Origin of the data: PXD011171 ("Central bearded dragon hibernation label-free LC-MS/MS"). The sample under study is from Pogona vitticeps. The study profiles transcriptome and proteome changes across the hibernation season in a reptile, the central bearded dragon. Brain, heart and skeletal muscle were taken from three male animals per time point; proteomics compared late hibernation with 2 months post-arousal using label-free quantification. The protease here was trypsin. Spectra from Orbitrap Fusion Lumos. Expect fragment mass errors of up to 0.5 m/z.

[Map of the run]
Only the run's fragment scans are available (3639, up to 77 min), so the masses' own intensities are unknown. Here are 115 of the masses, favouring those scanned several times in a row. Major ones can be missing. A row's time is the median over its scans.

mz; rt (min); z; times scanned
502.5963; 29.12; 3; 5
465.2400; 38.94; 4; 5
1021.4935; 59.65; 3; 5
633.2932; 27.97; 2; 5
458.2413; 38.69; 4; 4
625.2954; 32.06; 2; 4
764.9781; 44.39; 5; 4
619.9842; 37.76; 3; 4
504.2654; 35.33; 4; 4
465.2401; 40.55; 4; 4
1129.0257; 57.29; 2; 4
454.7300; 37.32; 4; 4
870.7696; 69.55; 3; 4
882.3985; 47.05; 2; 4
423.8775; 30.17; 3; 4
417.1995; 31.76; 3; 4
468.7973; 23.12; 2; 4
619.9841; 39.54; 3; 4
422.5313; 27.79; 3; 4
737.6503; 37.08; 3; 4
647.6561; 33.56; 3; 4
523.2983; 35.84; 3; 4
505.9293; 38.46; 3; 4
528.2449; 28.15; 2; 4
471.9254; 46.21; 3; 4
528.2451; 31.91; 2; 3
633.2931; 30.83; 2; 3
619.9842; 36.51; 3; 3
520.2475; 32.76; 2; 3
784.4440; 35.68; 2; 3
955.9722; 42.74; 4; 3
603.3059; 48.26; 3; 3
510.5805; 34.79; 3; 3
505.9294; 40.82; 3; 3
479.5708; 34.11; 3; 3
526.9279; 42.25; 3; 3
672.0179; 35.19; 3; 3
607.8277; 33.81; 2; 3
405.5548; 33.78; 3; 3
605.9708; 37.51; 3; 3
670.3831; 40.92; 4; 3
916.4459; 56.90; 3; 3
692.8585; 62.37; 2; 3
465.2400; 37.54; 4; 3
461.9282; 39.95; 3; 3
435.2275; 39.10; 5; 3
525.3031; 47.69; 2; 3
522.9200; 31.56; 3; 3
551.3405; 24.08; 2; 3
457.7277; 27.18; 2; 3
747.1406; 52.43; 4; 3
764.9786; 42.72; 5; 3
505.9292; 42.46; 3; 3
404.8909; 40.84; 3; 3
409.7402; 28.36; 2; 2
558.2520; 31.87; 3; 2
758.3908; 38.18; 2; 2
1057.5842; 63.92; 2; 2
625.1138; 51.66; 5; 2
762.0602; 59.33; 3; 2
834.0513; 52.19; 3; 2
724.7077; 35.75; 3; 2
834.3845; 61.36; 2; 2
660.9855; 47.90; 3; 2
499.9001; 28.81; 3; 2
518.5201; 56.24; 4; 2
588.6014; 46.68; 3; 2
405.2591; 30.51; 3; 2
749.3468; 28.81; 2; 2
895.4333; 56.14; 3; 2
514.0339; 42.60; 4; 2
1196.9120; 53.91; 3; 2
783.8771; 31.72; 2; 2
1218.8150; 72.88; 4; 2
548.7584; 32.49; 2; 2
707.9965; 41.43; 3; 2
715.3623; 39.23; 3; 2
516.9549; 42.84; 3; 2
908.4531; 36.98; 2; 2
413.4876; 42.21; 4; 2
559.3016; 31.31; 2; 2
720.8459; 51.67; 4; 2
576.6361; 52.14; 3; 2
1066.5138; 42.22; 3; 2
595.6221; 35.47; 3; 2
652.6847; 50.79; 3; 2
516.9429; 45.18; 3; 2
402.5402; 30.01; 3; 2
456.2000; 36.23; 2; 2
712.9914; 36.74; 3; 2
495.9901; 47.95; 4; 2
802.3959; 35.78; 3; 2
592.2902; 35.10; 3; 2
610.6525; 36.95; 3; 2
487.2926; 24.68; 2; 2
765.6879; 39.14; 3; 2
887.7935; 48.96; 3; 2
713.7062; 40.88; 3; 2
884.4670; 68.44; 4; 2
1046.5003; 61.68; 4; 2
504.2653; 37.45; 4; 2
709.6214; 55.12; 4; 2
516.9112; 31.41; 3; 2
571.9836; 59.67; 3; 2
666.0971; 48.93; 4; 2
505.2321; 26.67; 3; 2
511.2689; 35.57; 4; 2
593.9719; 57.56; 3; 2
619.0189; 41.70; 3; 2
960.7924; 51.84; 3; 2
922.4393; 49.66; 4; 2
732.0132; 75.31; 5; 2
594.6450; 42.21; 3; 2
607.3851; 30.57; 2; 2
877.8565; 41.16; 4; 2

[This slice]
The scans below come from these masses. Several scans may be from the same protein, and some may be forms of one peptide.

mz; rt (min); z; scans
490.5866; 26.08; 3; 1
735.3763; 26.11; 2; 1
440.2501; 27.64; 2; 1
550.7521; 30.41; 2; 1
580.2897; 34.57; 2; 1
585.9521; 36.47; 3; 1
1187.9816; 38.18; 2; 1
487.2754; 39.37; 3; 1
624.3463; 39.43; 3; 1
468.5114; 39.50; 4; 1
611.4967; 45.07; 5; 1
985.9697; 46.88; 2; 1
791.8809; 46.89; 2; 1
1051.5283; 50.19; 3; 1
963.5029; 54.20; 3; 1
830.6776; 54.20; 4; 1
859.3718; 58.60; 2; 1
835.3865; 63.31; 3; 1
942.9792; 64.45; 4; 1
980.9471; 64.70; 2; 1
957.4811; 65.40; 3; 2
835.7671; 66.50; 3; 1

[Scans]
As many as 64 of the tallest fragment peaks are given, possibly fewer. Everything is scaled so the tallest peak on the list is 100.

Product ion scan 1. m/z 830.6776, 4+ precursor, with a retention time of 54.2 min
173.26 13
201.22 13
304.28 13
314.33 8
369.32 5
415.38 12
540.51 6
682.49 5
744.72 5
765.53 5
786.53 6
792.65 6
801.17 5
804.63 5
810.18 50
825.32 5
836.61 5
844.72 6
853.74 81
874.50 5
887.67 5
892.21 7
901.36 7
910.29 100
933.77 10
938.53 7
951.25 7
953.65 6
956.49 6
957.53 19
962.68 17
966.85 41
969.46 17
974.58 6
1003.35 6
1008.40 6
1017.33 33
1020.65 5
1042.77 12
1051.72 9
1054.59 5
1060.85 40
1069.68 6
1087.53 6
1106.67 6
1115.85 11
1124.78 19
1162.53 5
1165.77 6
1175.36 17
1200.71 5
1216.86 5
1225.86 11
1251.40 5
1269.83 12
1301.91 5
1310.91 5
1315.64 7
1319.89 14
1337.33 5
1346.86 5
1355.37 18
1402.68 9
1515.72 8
Sequence: TVLTPVATSTTQSTLLSPTESTEQIASRDER (99%)
Peaks accounted for: y2 (304.28), y8 (974.58), y14++ (810.18), y15++ (853.74), y16++ (910.29), y17++ (966.85), y18++ (1017.33), y19++ (1060.85), y20++ (1124.78), y21++ (1175.36), y22++ (1225.86), y24++ (1319.89), y25++ (1355.37), y27+++ (969.46), b2 (201.22), b3 (314.33), b4 (415.38), b7 (682.49), b12 (1200.71), y8-H2O (956.49), y12-H2O (1402.68), y19-H2O++ (1051.72), y20-H2O++ (1115.85), y22-H2O++ (1216.86), y24-H2O++ (1310.91), b8-H2O (765.53), b10-H2O (953.65), b11-H2O (1054.59), a2 (173.26), y8-NH3 or y17-H2O++ (957.53)

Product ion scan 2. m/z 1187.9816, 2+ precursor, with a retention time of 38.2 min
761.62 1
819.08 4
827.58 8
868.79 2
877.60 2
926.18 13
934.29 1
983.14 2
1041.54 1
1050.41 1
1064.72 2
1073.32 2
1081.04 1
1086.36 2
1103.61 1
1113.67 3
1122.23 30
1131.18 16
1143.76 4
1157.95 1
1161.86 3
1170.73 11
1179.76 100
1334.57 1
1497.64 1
Sequence: SQGGYNDRYSSGGSYRDNYDN (90%)
Peaks accounted for: y14++ (827.58), b17++ (926.18), b20++ (1122.23)

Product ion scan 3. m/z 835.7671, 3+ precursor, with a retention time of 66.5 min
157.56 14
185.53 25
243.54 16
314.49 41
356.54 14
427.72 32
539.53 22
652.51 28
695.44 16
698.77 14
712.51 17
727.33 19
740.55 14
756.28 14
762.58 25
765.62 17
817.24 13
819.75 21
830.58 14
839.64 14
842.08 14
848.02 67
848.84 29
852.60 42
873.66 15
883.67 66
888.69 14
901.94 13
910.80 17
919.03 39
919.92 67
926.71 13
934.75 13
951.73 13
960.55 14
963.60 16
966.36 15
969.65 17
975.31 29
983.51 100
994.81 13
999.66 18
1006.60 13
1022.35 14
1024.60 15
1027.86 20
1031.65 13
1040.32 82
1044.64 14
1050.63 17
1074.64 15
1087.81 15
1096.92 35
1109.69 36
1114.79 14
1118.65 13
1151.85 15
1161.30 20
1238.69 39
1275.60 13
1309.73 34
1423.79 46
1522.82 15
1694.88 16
Sequence: ALELLEAAGDVNAEEKSILYSNR (99%)
Peaks accounted for: y4 (539.53), y5 (652.51), y6 (765.62), y7 (852.60), y9 (1109.69), y10 (1238.69), y11 (1309.73), y12 (1423.79), y13 (1522.82), y14++ (819.75), y15 (1694.88), y15++ (848.02), y16++ (883.67), y17++ (919.03), y19++ (1040.32), y20++ (1096.92), y21++ (1161.30), b3 (314.49), b7 (740.55), y8-NH3 (963.60), y20-H2O++ (1087.81), y12++ or a7 (712.51), b19-H2O++ or y18-NH3++ (975.31), y18++ or b10 (983.51)

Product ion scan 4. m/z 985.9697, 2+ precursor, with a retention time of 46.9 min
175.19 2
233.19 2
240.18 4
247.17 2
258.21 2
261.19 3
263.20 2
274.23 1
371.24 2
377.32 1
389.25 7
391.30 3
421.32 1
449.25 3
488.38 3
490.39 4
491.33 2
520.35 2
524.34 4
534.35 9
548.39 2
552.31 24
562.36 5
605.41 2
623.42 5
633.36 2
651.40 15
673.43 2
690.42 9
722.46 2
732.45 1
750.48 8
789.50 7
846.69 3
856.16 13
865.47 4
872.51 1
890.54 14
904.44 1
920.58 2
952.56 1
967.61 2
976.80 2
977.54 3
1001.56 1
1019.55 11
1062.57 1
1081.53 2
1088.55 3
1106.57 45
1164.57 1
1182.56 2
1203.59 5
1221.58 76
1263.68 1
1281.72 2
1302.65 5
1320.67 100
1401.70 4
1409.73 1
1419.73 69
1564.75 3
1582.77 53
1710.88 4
Sequence: MEKYVVDSETVQANMAR (99%)
Peaks accounted for: y1 (175.19), y3 (377.32), y4 (491.33), y5 (562.36), y6 (690.42), y7 (789.50), y8 (890.54), y9 (1019.55), y10 (1106.57), y11 (1221.58), y12 (1320.67), y13 (1419.73), y14 (1582.77), y15 (1710.88), y15++ (856.16), b2 (261.19), b3 (389.25), b4 (552.31), b5 (651.40), b6 (750.48), b7 (865.47), b8 (952.56), b9 (1081.53), b10 (1182.56), b11 (1281.72), b12 (1409.73), y8-H2O (872.51), y9-H2O (1001.56), y10-H2O (1088.55), y11-H2O (1203.59), y12-H2O (1302.65), y13-H2O (1401.70), y14-H2O (1564.75), b3-H2O (371.24), b4-H2O (534.35), b5-H2O (633.36), b6-H2O (732.45), b10-H2O (1164.57), b11-H2O (1263.68), a2 (233.19), a4 (524.34), a5 (623.42), a6 (722.46)

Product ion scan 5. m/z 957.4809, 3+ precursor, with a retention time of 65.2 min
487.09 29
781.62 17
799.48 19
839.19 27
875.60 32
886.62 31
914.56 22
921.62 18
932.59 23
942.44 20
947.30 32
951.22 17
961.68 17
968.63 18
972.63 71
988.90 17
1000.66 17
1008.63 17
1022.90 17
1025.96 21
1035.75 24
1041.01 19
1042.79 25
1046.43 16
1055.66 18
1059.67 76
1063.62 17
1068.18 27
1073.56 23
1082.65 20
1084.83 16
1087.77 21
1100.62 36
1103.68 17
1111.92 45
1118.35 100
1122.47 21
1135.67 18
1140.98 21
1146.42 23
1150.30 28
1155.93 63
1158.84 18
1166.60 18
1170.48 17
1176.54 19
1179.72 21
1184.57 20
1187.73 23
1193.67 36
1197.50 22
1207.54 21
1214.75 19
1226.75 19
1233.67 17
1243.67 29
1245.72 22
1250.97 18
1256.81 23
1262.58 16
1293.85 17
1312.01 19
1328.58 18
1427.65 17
Sequence: SMTSPLSDLPAPPPYASVSPPPETLYR (90%)
Peaks accounted for: y7 (875.60), y8 (972.63), y8++ (487.09), y9 (1059.67), y10 (1158.84), y11 (1245.72), y17++ (921.62), b9 (932.59), b11 (1100.62), b9-H2O (914.56), b11-H2O (1082.65), b12-H2O (1179.72)

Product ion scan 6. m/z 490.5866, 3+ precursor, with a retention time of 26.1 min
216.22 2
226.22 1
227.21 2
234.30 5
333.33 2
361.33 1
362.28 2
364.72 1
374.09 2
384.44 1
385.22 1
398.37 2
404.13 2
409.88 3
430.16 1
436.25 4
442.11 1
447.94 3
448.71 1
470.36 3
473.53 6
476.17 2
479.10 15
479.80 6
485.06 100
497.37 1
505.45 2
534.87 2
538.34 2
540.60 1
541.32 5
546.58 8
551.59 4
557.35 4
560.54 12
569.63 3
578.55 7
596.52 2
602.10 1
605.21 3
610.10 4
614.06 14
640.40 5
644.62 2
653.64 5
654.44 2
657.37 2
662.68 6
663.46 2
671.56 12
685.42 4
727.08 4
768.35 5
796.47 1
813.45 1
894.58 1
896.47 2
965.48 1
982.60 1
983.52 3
Sequence: QDASRVQQSHVSK (99%)
Peaks accounted for: y2 (234.30), y3 (333.33), y4 (470.36), y5 (557.35), y6 (685.42), y10++ (578.55), y11++ (614.06), y12++ (671.56), b6 (657.37), b5-NH3 (541.32), b6-NH3 (640.40), b9-NH3 (983.52), b10-H2O++ (560.54), precursor-H2O+++ (485.06)

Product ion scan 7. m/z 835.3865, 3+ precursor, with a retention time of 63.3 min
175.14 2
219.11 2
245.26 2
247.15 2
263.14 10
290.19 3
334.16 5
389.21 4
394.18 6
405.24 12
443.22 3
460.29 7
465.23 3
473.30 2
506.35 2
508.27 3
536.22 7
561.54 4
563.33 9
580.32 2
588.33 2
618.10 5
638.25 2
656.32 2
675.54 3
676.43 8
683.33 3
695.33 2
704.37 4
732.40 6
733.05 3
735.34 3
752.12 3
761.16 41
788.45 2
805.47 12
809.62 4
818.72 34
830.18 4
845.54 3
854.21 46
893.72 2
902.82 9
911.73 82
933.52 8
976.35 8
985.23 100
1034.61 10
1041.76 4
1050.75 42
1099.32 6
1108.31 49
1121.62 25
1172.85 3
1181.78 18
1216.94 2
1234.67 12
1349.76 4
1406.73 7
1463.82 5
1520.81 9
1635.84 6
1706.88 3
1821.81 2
Sequence: AAFDMFDADGGGDISTKELGTVMR (99%)
Peaks accounted for: y1 (175.14), y4 (506.35), y5 (563.33), y6 (676.43), y7 (805.47), y8 (933.52), y9 (1034.61), y10 (1121.62), y10++ (561.54), y11 (1234.67), y11++ (618.10), y12 (1349.76), y12++ (675.54), y13 (1406.73), y14 (1463.82), y14++ (732.40), y15 (1520.81), y15++ (761.16), y16 (1635.84), y16++ (818.72), y17 (1706.88), y17++ (854.21), y18 (1821.81), y18++ (911.73), y19++ (985.23), y21++ (1108.31), y22++ (1181.78), b3 (290.19), b5 (536.22), b6 (683.33), y7-NH3 (788.45), y16-H2O++ (809.62), a5 (508.27), y3 or b4 (405.24), y18-H2O++ or y18-NH3++ (902.82), y20++ or b21++ (1050.75)

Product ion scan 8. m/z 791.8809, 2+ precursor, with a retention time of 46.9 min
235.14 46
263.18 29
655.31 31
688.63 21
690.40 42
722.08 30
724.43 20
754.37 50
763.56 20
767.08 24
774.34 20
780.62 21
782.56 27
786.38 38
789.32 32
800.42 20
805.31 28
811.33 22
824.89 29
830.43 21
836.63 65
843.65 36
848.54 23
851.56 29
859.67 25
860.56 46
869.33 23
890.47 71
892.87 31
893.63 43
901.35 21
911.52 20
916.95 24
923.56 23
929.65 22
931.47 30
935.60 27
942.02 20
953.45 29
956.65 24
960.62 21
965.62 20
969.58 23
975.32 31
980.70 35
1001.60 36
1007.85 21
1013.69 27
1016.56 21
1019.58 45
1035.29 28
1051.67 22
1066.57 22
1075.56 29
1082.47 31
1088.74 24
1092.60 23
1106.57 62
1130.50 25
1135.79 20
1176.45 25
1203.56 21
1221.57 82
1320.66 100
Against scan 4, the neutral mass is about 388.18 Da lighter. Shared peaks include scan 4's y6, y7, y8, y9, y10, y11 and y12. Shifted by that mass: scan 4's b5 to 263.18 (b2 here).
Sequence: YVVDSETVQANMAR (99%)
Peaks accounted for: y6 (690.40), y7 (789.32), y8 (890.47), y9 (1019.58), y10 (1106.57), y11 (1221.57), y12 (1320.66), b2 (263.18), b10 (1092.60), y11-H2O (1203.56), b10-NH3 (1075.56), a2 (235.14)

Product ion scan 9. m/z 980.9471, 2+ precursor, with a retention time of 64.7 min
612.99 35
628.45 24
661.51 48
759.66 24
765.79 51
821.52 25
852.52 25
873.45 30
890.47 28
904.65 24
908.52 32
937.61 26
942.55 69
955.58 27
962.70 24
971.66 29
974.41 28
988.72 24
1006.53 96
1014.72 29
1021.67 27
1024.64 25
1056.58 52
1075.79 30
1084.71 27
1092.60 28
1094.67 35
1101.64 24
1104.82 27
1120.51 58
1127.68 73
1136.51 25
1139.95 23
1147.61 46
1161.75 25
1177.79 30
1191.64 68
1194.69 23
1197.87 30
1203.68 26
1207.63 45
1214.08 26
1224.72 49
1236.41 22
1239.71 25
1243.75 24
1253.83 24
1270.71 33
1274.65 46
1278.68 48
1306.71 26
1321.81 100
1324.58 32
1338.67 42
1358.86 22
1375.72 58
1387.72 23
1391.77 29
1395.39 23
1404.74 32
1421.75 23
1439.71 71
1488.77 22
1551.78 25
Sequence: GFGFITFANPENASDAM[Oxidation]R (90%)
Peaks accounted for: y9 (1006.53), y10 (1120.51), y11 (1191.64), y12 (1338.67), y13 (1439.71), b9 (955.58), b9-H2O (937.61), b12-NH3 (1278.68), b15-NH3 (1551.78), a10 (1024.64)

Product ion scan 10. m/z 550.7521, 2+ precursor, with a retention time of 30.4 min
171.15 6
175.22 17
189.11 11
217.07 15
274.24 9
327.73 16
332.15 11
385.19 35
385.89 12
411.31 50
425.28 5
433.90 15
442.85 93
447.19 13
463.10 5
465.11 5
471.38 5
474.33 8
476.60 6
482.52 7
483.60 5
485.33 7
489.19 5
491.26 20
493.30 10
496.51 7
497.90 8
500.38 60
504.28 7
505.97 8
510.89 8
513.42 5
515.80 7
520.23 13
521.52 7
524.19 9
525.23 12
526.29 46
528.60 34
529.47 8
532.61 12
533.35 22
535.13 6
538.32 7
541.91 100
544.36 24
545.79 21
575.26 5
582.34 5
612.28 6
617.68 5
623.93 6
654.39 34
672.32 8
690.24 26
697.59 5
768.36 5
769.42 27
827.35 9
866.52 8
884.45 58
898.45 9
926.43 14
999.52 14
Sequence: none found

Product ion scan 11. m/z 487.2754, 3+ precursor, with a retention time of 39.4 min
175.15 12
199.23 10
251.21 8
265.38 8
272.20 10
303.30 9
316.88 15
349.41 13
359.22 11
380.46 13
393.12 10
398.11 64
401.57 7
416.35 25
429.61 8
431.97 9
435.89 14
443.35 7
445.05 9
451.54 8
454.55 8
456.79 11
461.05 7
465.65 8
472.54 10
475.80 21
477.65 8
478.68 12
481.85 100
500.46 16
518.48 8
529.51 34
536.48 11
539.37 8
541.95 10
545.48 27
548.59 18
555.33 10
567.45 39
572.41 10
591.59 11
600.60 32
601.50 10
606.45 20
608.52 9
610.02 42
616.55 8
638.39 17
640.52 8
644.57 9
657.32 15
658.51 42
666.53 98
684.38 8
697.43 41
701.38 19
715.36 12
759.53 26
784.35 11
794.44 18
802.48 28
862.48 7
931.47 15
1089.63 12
Sequence: KLESNETELLKR (99%)
Peaks accounted for: y1 (175.15), y2 (303.30), y3 (416.35), y4 (529.51), y4++ (265.38), y5 (658.51), y6 (759.53), y6++ (380.46), y7++ (445.05), y9 (1089.63), y9++ (545.48), y10++ (610.02), y11++ (666.53), b5 (572.41), b6 (701.38), b7 (802.48), b8 (931.47), b11+++ (429.61), y5-H2O (640.52), y9-H2O++ (536.48), b5-NH3 (555.33), b6-NH3 (684.38)

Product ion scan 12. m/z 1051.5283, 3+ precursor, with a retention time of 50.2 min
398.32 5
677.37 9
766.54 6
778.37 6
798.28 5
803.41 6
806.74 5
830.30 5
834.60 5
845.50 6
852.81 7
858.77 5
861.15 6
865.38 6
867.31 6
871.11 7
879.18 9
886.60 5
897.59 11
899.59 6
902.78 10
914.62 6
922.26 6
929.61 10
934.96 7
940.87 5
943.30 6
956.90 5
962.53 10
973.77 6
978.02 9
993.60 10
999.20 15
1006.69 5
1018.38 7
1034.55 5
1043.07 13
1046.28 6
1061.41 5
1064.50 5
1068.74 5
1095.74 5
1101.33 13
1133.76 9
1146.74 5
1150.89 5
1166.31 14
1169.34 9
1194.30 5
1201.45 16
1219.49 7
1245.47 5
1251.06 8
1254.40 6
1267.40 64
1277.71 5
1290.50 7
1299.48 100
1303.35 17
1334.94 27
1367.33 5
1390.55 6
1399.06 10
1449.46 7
Sequence: SAPTQAPVAETIETPEPVQSGM[Oxidation]VYRPPGAR (85%)
Peaks accounted for: y16++ (879.18), y17++ (929.61), y20++ (1101.33), y22++ (1201.45), y24++ (1299.48), y25++ (1334.94), y26++ (1399.06), y27++ (1449.46), y28+++ (999.20), b23++ (1169.34), y8-H2O (897.59), b13-H2O (1277.71), y23++ or b24++ (1251.06)

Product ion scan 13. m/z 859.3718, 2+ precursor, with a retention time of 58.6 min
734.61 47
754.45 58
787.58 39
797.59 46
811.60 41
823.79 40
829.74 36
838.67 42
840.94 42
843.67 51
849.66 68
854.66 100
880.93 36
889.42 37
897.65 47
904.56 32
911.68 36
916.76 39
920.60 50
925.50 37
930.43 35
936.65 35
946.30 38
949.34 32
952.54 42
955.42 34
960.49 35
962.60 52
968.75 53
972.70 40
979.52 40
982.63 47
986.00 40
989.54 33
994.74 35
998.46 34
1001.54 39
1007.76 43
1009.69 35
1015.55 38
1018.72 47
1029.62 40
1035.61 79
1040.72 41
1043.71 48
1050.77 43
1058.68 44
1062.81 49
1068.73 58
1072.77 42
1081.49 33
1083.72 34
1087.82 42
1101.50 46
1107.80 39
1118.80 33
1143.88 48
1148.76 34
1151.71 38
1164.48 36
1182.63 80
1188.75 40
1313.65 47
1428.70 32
Relative to scan 7, the neutral mass is about 786.41 Da lighter. Shifted by that mass: that scan's y15 to 734.61 (y8 here), y16 to 849.66 (y9 here), y17 to 920.60 (y10 here), y18 to 1035.61 (y11 here).
Sequence: AAFDMFDADGGGDISTK (90%)
Peaks accounted for: y8 (734.61), y9 (849.66), y10 (920.60), y11 (1035.61), y12 (1182.63), y13 (1313.65), y14 (1428.70)

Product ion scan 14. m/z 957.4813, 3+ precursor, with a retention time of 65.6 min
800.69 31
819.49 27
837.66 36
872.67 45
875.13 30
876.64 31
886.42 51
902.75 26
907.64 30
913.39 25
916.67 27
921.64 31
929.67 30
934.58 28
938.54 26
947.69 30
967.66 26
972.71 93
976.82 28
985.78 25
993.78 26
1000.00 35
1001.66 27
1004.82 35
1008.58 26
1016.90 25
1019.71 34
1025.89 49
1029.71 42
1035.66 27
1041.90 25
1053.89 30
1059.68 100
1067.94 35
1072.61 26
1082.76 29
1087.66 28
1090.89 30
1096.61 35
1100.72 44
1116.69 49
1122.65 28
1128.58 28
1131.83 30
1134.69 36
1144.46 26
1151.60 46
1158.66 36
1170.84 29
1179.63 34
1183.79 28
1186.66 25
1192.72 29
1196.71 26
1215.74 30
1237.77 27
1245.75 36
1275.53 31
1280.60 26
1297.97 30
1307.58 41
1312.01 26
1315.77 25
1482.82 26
The same precursor as scan 5 and at about the same time. The peaks in common include scan 5's b11, y8, y9, y10, y11 and y17++.
Sequence: SMTSPLSDLPAPPPYASVSPPPETLYR (90%)
Peaks accounted for: y8 (972.71), y9 (1059.68), y10 (1158.66), y11 (1245.75), y15++ (837.66), y16++ (886.42), y17++ (921.64), b8 (819.49), b10 (1029.71), b11 (1100.72), a10 (1001.66)

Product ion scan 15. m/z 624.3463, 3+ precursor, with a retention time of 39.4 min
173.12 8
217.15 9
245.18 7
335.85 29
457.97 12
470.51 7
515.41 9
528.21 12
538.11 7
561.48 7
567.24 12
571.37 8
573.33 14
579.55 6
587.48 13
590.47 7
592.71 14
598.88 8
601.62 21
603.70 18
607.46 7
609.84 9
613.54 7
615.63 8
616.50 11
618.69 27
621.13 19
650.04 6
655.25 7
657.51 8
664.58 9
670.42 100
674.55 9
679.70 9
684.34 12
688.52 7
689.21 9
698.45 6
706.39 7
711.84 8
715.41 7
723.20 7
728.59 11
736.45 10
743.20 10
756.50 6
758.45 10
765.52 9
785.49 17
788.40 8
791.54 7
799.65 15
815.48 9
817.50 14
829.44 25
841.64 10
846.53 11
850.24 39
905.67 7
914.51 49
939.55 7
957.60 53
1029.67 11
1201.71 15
Sequence: TATLNRTAKPFPGVQNR (99%)
Peaks accounted for: y5 (573.33), y6 (670.42), y6++ (335.85), y7 (817.50), y8 (914.51), y13++ (743.20), y14++ (799.65), y15++ (850.24), y15+++ (567.24), b2 (173.12), b6 (657.51), b7 (758.45), b8 (829.44), b9 (957.60), b11 (1201.71), b11++ (601.62), b12++ (650.04), y11-H2O++ (598.88), b9-H2O (939.55), b9-H2O++ (470.51), y8++ or y12+++ (457.97), precursor-H2O+++ (618.69)

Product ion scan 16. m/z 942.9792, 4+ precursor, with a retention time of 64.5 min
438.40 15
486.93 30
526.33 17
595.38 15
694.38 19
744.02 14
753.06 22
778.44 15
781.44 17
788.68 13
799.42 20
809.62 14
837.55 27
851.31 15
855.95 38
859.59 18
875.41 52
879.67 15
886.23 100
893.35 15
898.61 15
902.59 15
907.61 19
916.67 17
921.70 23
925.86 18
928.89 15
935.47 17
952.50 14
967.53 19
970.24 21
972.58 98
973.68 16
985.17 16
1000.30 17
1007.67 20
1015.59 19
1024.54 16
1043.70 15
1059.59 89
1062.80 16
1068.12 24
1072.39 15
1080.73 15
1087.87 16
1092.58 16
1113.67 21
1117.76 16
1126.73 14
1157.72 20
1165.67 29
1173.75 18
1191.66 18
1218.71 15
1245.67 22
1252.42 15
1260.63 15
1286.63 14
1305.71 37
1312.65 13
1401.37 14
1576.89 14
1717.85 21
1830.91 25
Compared with scan 14, this peptide measures about 898.47 Da heavier. Recurring here: that scan's y8, y9, y11, y15++, y16++ and y17++. Shifted by that mass: scan 14's b8 to 1717.85 (b17 here).
Sequence: AAAPFSPTRSMTSPLSDLPAPPPYASVSPPPETLYR (90%)
Peaks accounted for: y6 (778.44), y7 (875.41), y7++ (438.40), y8 (972.58), y8++ (486.93), y9 (1059.59), y11 (1245.67), y14 (1576.89), y15++ (837.55), y16++ (886.23), y17++ (921.70), y18++ (970.24), b13 (1305.71), b17 (1717.85), b17++ (859.59), b18 (1830.91), b20++ (1000.30), y8 isotope (973.68)

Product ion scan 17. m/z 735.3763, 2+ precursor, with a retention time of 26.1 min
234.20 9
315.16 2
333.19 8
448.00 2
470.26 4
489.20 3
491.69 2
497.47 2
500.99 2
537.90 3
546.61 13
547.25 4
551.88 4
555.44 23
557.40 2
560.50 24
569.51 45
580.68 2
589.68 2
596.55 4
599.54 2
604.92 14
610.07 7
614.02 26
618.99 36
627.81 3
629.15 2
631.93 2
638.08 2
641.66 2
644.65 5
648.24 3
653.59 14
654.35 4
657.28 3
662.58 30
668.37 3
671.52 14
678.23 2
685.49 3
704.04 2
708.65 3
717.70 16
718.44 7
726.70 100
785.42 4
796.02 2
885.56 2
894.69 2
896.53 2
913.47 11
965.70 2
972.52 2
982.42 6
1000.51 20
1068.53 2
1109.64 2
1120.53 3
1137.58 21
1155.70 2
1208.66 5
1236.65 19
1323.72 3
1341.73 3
Same neutral mass as scan 6, in a different charge state and at about the same time. Shared peaks include that scan's b6, y2, y3, y4, y5, y6, y11++ and y12++.
Sequence: QDASRVQQSHVSK (99%)
Peaks accounted for: y2 (234.20), y3 (333.19), y4 (470.26), y5 (557.40), y6 (685.49), y9 (1068.53), y11++ (614.02), y12 (1341.73), y12++ (671.52), b6 (657.28), b7 (785.42), b8 (913.47), b9 (1000.51), b10 (1137.58), b11 (1236.65), b11++ (618.99), y6-NH3 (668.37), y11-H2O++ (604.92), b9-H2O (982.42), b10-NH3 (1120.53), b10-H2O++ (560.50), b12-H2O++ (653.59), a8 (885.56), a10 (1109.64), b10++ or y10-H2O++ (569.51), b12++ or y12-H2O++ (662.58), precursor-H2O++ (726.70)

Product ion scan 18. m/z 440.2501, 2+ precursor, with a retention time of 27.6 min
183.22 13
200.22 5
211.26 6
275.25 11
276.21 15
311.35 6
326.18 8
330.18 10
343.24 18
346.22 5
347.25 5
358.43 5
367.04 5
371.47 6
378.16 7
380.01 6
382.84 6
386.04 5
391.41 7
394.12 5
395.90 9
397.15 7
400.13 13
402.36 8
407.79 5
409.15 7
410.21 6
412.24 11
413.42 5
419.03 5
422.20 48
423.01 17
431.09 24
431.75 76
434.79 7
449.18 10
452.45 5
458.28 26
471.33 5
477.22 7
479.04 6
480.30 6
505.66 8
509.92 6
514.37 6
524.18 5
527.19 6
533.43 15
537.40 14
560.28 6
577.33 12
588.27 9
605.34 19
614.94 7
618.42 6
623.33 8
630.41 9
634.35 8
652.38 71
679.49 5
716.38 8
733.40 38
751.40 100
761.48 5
Sequence: KVDDFKK (99%)
Peaks accounted for: y2 (275.25), y3 (422.20), y4 (537.40), y5 (652.38), y6 (751.40), b3 (343.24), b4 (458.28), b5 (605.34), b6 (733.40), y5-H2O (634.35), b2-NH3 (211.26), b3-NH3 (326.18), b5-NH3 (588.27), b6-NH3 (716.38), a2 (200.22), a5 (577.33), y3 isotope (423.01)

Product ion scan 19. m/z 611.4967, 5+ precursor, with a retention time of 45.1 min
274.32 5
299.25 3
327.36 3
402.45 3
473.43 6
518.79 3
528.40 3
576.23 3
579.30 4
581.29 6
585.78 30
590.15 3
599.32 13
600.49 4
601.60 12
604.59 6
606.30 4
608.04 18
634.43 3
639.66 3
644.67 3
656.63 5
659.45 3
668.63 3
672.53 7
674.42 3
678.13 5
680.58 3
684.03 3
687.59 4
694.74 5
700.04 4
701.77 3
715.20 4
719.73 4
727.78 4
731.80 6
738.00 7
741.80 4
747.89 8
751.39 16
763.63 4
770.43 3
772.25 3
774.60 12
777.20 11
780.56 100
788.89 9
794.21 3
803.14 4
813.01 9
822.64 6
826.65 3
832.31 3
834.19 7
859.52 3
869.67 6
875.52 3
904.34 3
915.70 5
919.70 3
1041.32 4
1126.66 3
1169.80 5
Sequence: QSGASDAVPC[Carbamidomethyl]NHWSEGGRGSVELAQAVRK (90%)
Peaks accounted for: y3 (402.45), y4 (473.43), y5 (601.60), y6 (672.53), y16++ (822.64), y17++ (915.70), y19++ (1041.32), y20+++ (747.89), y21++ (1169.80), b7-H2O (599.32), b23-H2O+++ (788.89), b22-H2O+++ or b22-NH3+++ (751.39), precursor-H2O^5 (608.04), b7-H2O isotope (600.49)

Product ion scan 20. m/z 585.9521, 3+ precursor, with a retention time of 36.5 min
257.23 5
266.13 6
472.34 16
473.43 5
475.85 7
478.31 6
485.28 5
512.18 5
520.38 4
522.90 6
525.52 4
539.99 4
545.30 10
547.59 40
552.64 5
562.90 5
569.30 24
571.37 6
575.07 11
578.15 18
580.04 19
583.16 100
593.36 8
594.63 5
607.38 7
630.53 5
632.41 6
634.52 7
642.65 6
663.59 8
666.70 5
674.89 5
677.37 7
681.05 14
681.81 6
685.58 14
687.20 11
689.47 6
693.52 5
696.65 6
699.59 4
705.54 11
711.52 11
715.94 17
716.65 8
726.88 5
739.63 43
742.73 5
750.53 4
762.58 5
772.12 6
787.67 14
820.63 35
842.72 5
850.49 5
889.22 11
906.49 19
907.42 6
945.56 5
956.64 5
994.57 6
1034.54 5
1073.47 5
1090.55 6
Sequence: RWEPPPSGNQETTTR (99%)
Peaks accounted for: y4 (478.31), y5 (607.38), y8 (906.49), y10 (1090.55), b3 (472.34), b4 (569.30), b7 (850.49), precursor-H2O+++ (580.04), b3 isotope (473.43)

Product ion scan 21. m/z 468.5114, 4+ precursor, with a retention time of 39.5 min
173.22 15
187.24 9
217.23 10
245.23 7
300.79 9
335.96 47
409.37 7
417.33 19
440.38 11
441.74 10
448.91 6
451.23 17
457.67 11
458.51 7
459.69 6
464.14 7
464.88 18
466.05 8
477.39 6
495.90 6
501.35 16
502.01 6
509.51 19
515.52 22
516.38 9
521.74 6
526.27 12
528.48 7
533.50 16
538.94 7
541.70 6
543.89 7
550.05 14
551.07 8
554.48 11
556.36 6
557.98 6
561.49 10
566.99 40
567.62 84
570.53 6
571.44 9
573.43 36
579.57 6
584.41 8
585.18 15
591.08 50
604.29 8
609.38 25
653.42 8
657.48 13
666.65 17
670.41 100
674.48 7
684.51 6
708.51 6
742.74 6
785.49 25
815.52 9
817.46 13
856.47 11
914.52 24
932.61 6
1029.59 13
The same neutral mass as scan 15, at another charge and at about the same time. The peaks in common include scan 15's b2, b6, y5, y6, y6++, y7 and y8.
Sequence: TATLNRTAKPFPGVQNR (99%)
Peaks accounted for: y3 (417.33), y4 (516.38), y5 (573.43), y6 (670.41), y6++ (335.96), y7 (817.46), y7++ (409.37), y8 (914.52), y14+++ (533.50), y16+++ (591.08), b2 (173.22), b5 (501.35), b6 (657.48), y5-NH3 (556.36), y6-NH3 (653.42), y8++ or y12+++ (457.67), precursor-H2O++++ (464.14)

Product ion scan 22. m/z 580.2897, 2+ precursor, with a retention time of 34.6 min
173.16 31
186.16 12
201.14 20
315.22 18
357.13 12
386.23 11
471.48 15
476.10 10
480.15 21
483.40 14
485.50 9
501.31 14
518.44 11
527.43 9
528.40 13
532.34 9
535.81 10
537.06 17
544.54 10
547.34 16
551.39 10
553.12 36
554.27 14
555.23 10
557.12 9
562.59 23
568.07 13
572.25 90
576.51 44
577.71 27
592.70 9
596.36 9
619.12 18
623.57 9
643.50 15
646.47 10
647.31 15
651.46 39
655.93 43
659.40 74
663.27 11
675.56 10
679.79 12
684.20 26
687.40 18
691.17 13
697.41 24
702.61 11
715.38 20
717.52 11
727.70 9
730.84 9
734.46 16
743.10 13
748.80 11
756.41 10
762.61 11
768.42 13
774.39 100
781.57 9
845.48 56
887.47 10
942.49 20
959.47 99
Sequence: SLNADSPSNVR (99%)
Peaks accounted for: y5 (572.25), y6 (659.40), y7 (774.39), y8 (845.48), y9 (959.47), b2 (201.14), b3 (315.22), b4 (386.23), b5 (501.31), y7-H2O (756.41), y9-NH3 (942.49), a2 (173.16)

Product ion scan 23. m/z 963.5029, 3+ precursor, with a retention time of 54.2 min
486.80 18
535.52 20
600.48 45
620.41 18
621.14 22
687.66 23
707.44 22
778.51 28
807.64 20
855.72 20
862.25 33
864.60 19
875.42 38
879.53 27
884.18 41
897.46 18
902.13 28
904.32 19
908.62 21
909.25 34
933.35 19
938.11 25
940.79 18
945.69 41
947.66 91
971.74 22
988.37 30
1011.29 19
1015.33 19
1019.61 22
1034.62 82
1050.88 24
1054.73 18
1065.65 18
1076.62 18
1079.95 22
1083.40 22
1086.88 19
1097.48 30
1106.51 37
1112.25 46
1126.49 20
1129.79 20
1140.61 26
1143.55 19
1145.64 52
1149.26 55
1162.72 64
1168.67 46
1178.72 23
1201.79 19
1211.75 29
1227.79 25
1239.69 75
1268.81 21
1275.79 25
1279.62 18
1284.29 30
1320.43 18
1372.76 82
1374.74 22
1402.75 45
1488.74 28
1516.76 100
Sequence: YSSNVRAPPPVAYNPIQSPSYPLAATK (99%)
Peaks accounted for: y6 (600.48), y9 (947.66), y10 (1034.62), y11 (1162.72), y12 (1275.79), y13 (1372.76), y26+++ (909.25), b6 (707.44), b7 (778.51), b8 (875.42), b9++ (486.80), b10++ (535.52), b11 (1168.67), b12 (1239.69), b12++ (620.41), b13 (1402.75), b14 (1516.76), b15++ (807.64), b18++ (971.74), b19-H2O++ (1011.29), b20-H2O++ (1054.73), a12 (1211.75)

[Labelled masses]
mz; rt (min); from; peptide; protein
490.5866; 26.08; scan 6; QDASRVQQSHVSK; SYNPO2
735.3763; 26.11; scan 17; QDASRVQQSHVSK; SYNPO2
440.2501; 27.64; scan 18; KVDDFKK; CAVIN1
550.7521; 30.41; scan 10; unlabelled; -
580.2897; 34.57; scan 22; SLNADSPSNVR; SYNPO2
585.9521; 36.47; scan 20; RWEPPPSGNQETTTR; TOMM34
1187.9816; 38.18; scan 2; SQGGYNDRYSSGGSYRDNYDN; RNA-binding protein 3 (A0A6J0TXJ0)
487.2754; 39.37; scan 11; KLESNETELLKR; CAVIN1
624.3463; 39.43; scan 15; TATLNRTAKPFPGVQNR; SYNPO2
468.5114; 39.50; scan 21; TATLNRTAKPFPGVQNR; SYNPO2
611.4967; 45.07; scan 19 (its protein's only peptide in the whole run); QSGASDAVPC[Carbamidomethyl]NHWSEGGRGSVELAQAVRK; MTHFD1L (rests on one peptide)
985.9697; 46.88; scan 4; MEKYVVDSETVQANMAR; SYNPO2
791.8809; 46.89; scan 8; YVVDSETVQANMAR; SYNPO2
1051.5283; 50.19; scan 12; SAPTQAPVAETIETPEPVQSGM[Oxidation]VYRPPGAR; CDV3
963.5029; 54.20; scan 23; YSSNVRAPPPVAYNPIQSPSYPLAATK; SYNPO2
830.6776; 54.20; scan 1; TVLTPVATSTTQSTLLSPTESTEQIASRDER; SYNPO2
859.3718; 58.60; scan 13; AAFDMFDADGGGDISTK; TNNC2
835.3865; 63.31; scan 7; AAFDMFDADGGGDISTKELGTVMR; TNNC2
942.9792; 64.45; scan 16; AAAPFSPTRSMTSPLSDLPAPPPYASVSPPPETLYR; SYNPO2
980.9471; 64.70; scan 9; GFGFITFANPENASDAM[Oxidation]R; RNA-binding protein 3 (A0A6J0TXJ0)
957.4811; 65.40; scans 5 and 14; SMTSPLSDLPAPPPYASVSPPPETLYR; SYNPO2
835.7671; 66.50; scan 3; ALELLEAAGDVNAEEKSILYSNR; TOMM34

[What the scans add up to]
- Scans 1, 4, 5, 6, 8, 14, 15, 16, 17, 21, 22 and 23: 9 peptides of Synaptopodin-2 isoform X1 (SYNPO2, A0A6J0SQE1). These scans cover residues 550-562, 598-681, 891-907, 921-947 and 1018-1028 of its 1282 residues.
- Scans 2 and 9: 2 peptides of RNA-binding protein 3 (LOC110081131, A0A6J0TXJ0). These scans cover residues 48-65 and 132-152 of its 152 residues.
- Scans 3 and 20: 2 peptides of Mitochondrial import receptor subunit TOM34 isoform X1 (TOMM34, A0ABM5G5V8). These scans cover residues 33-55 and 155-169 of its 334 residues.
- Scans 7 and 13: 2 peptides of Calglandulin (TNNC2, A0A6J0URS6). These scans cover residues 99-122 of its 237 residues.
- Scans 11 and 18: 2 peptides of Caveolae-associated protein 1 (CAVIN1, A0A6J0T2P2). These scans cover residues 120-131 and 209-215 of its 370 residues.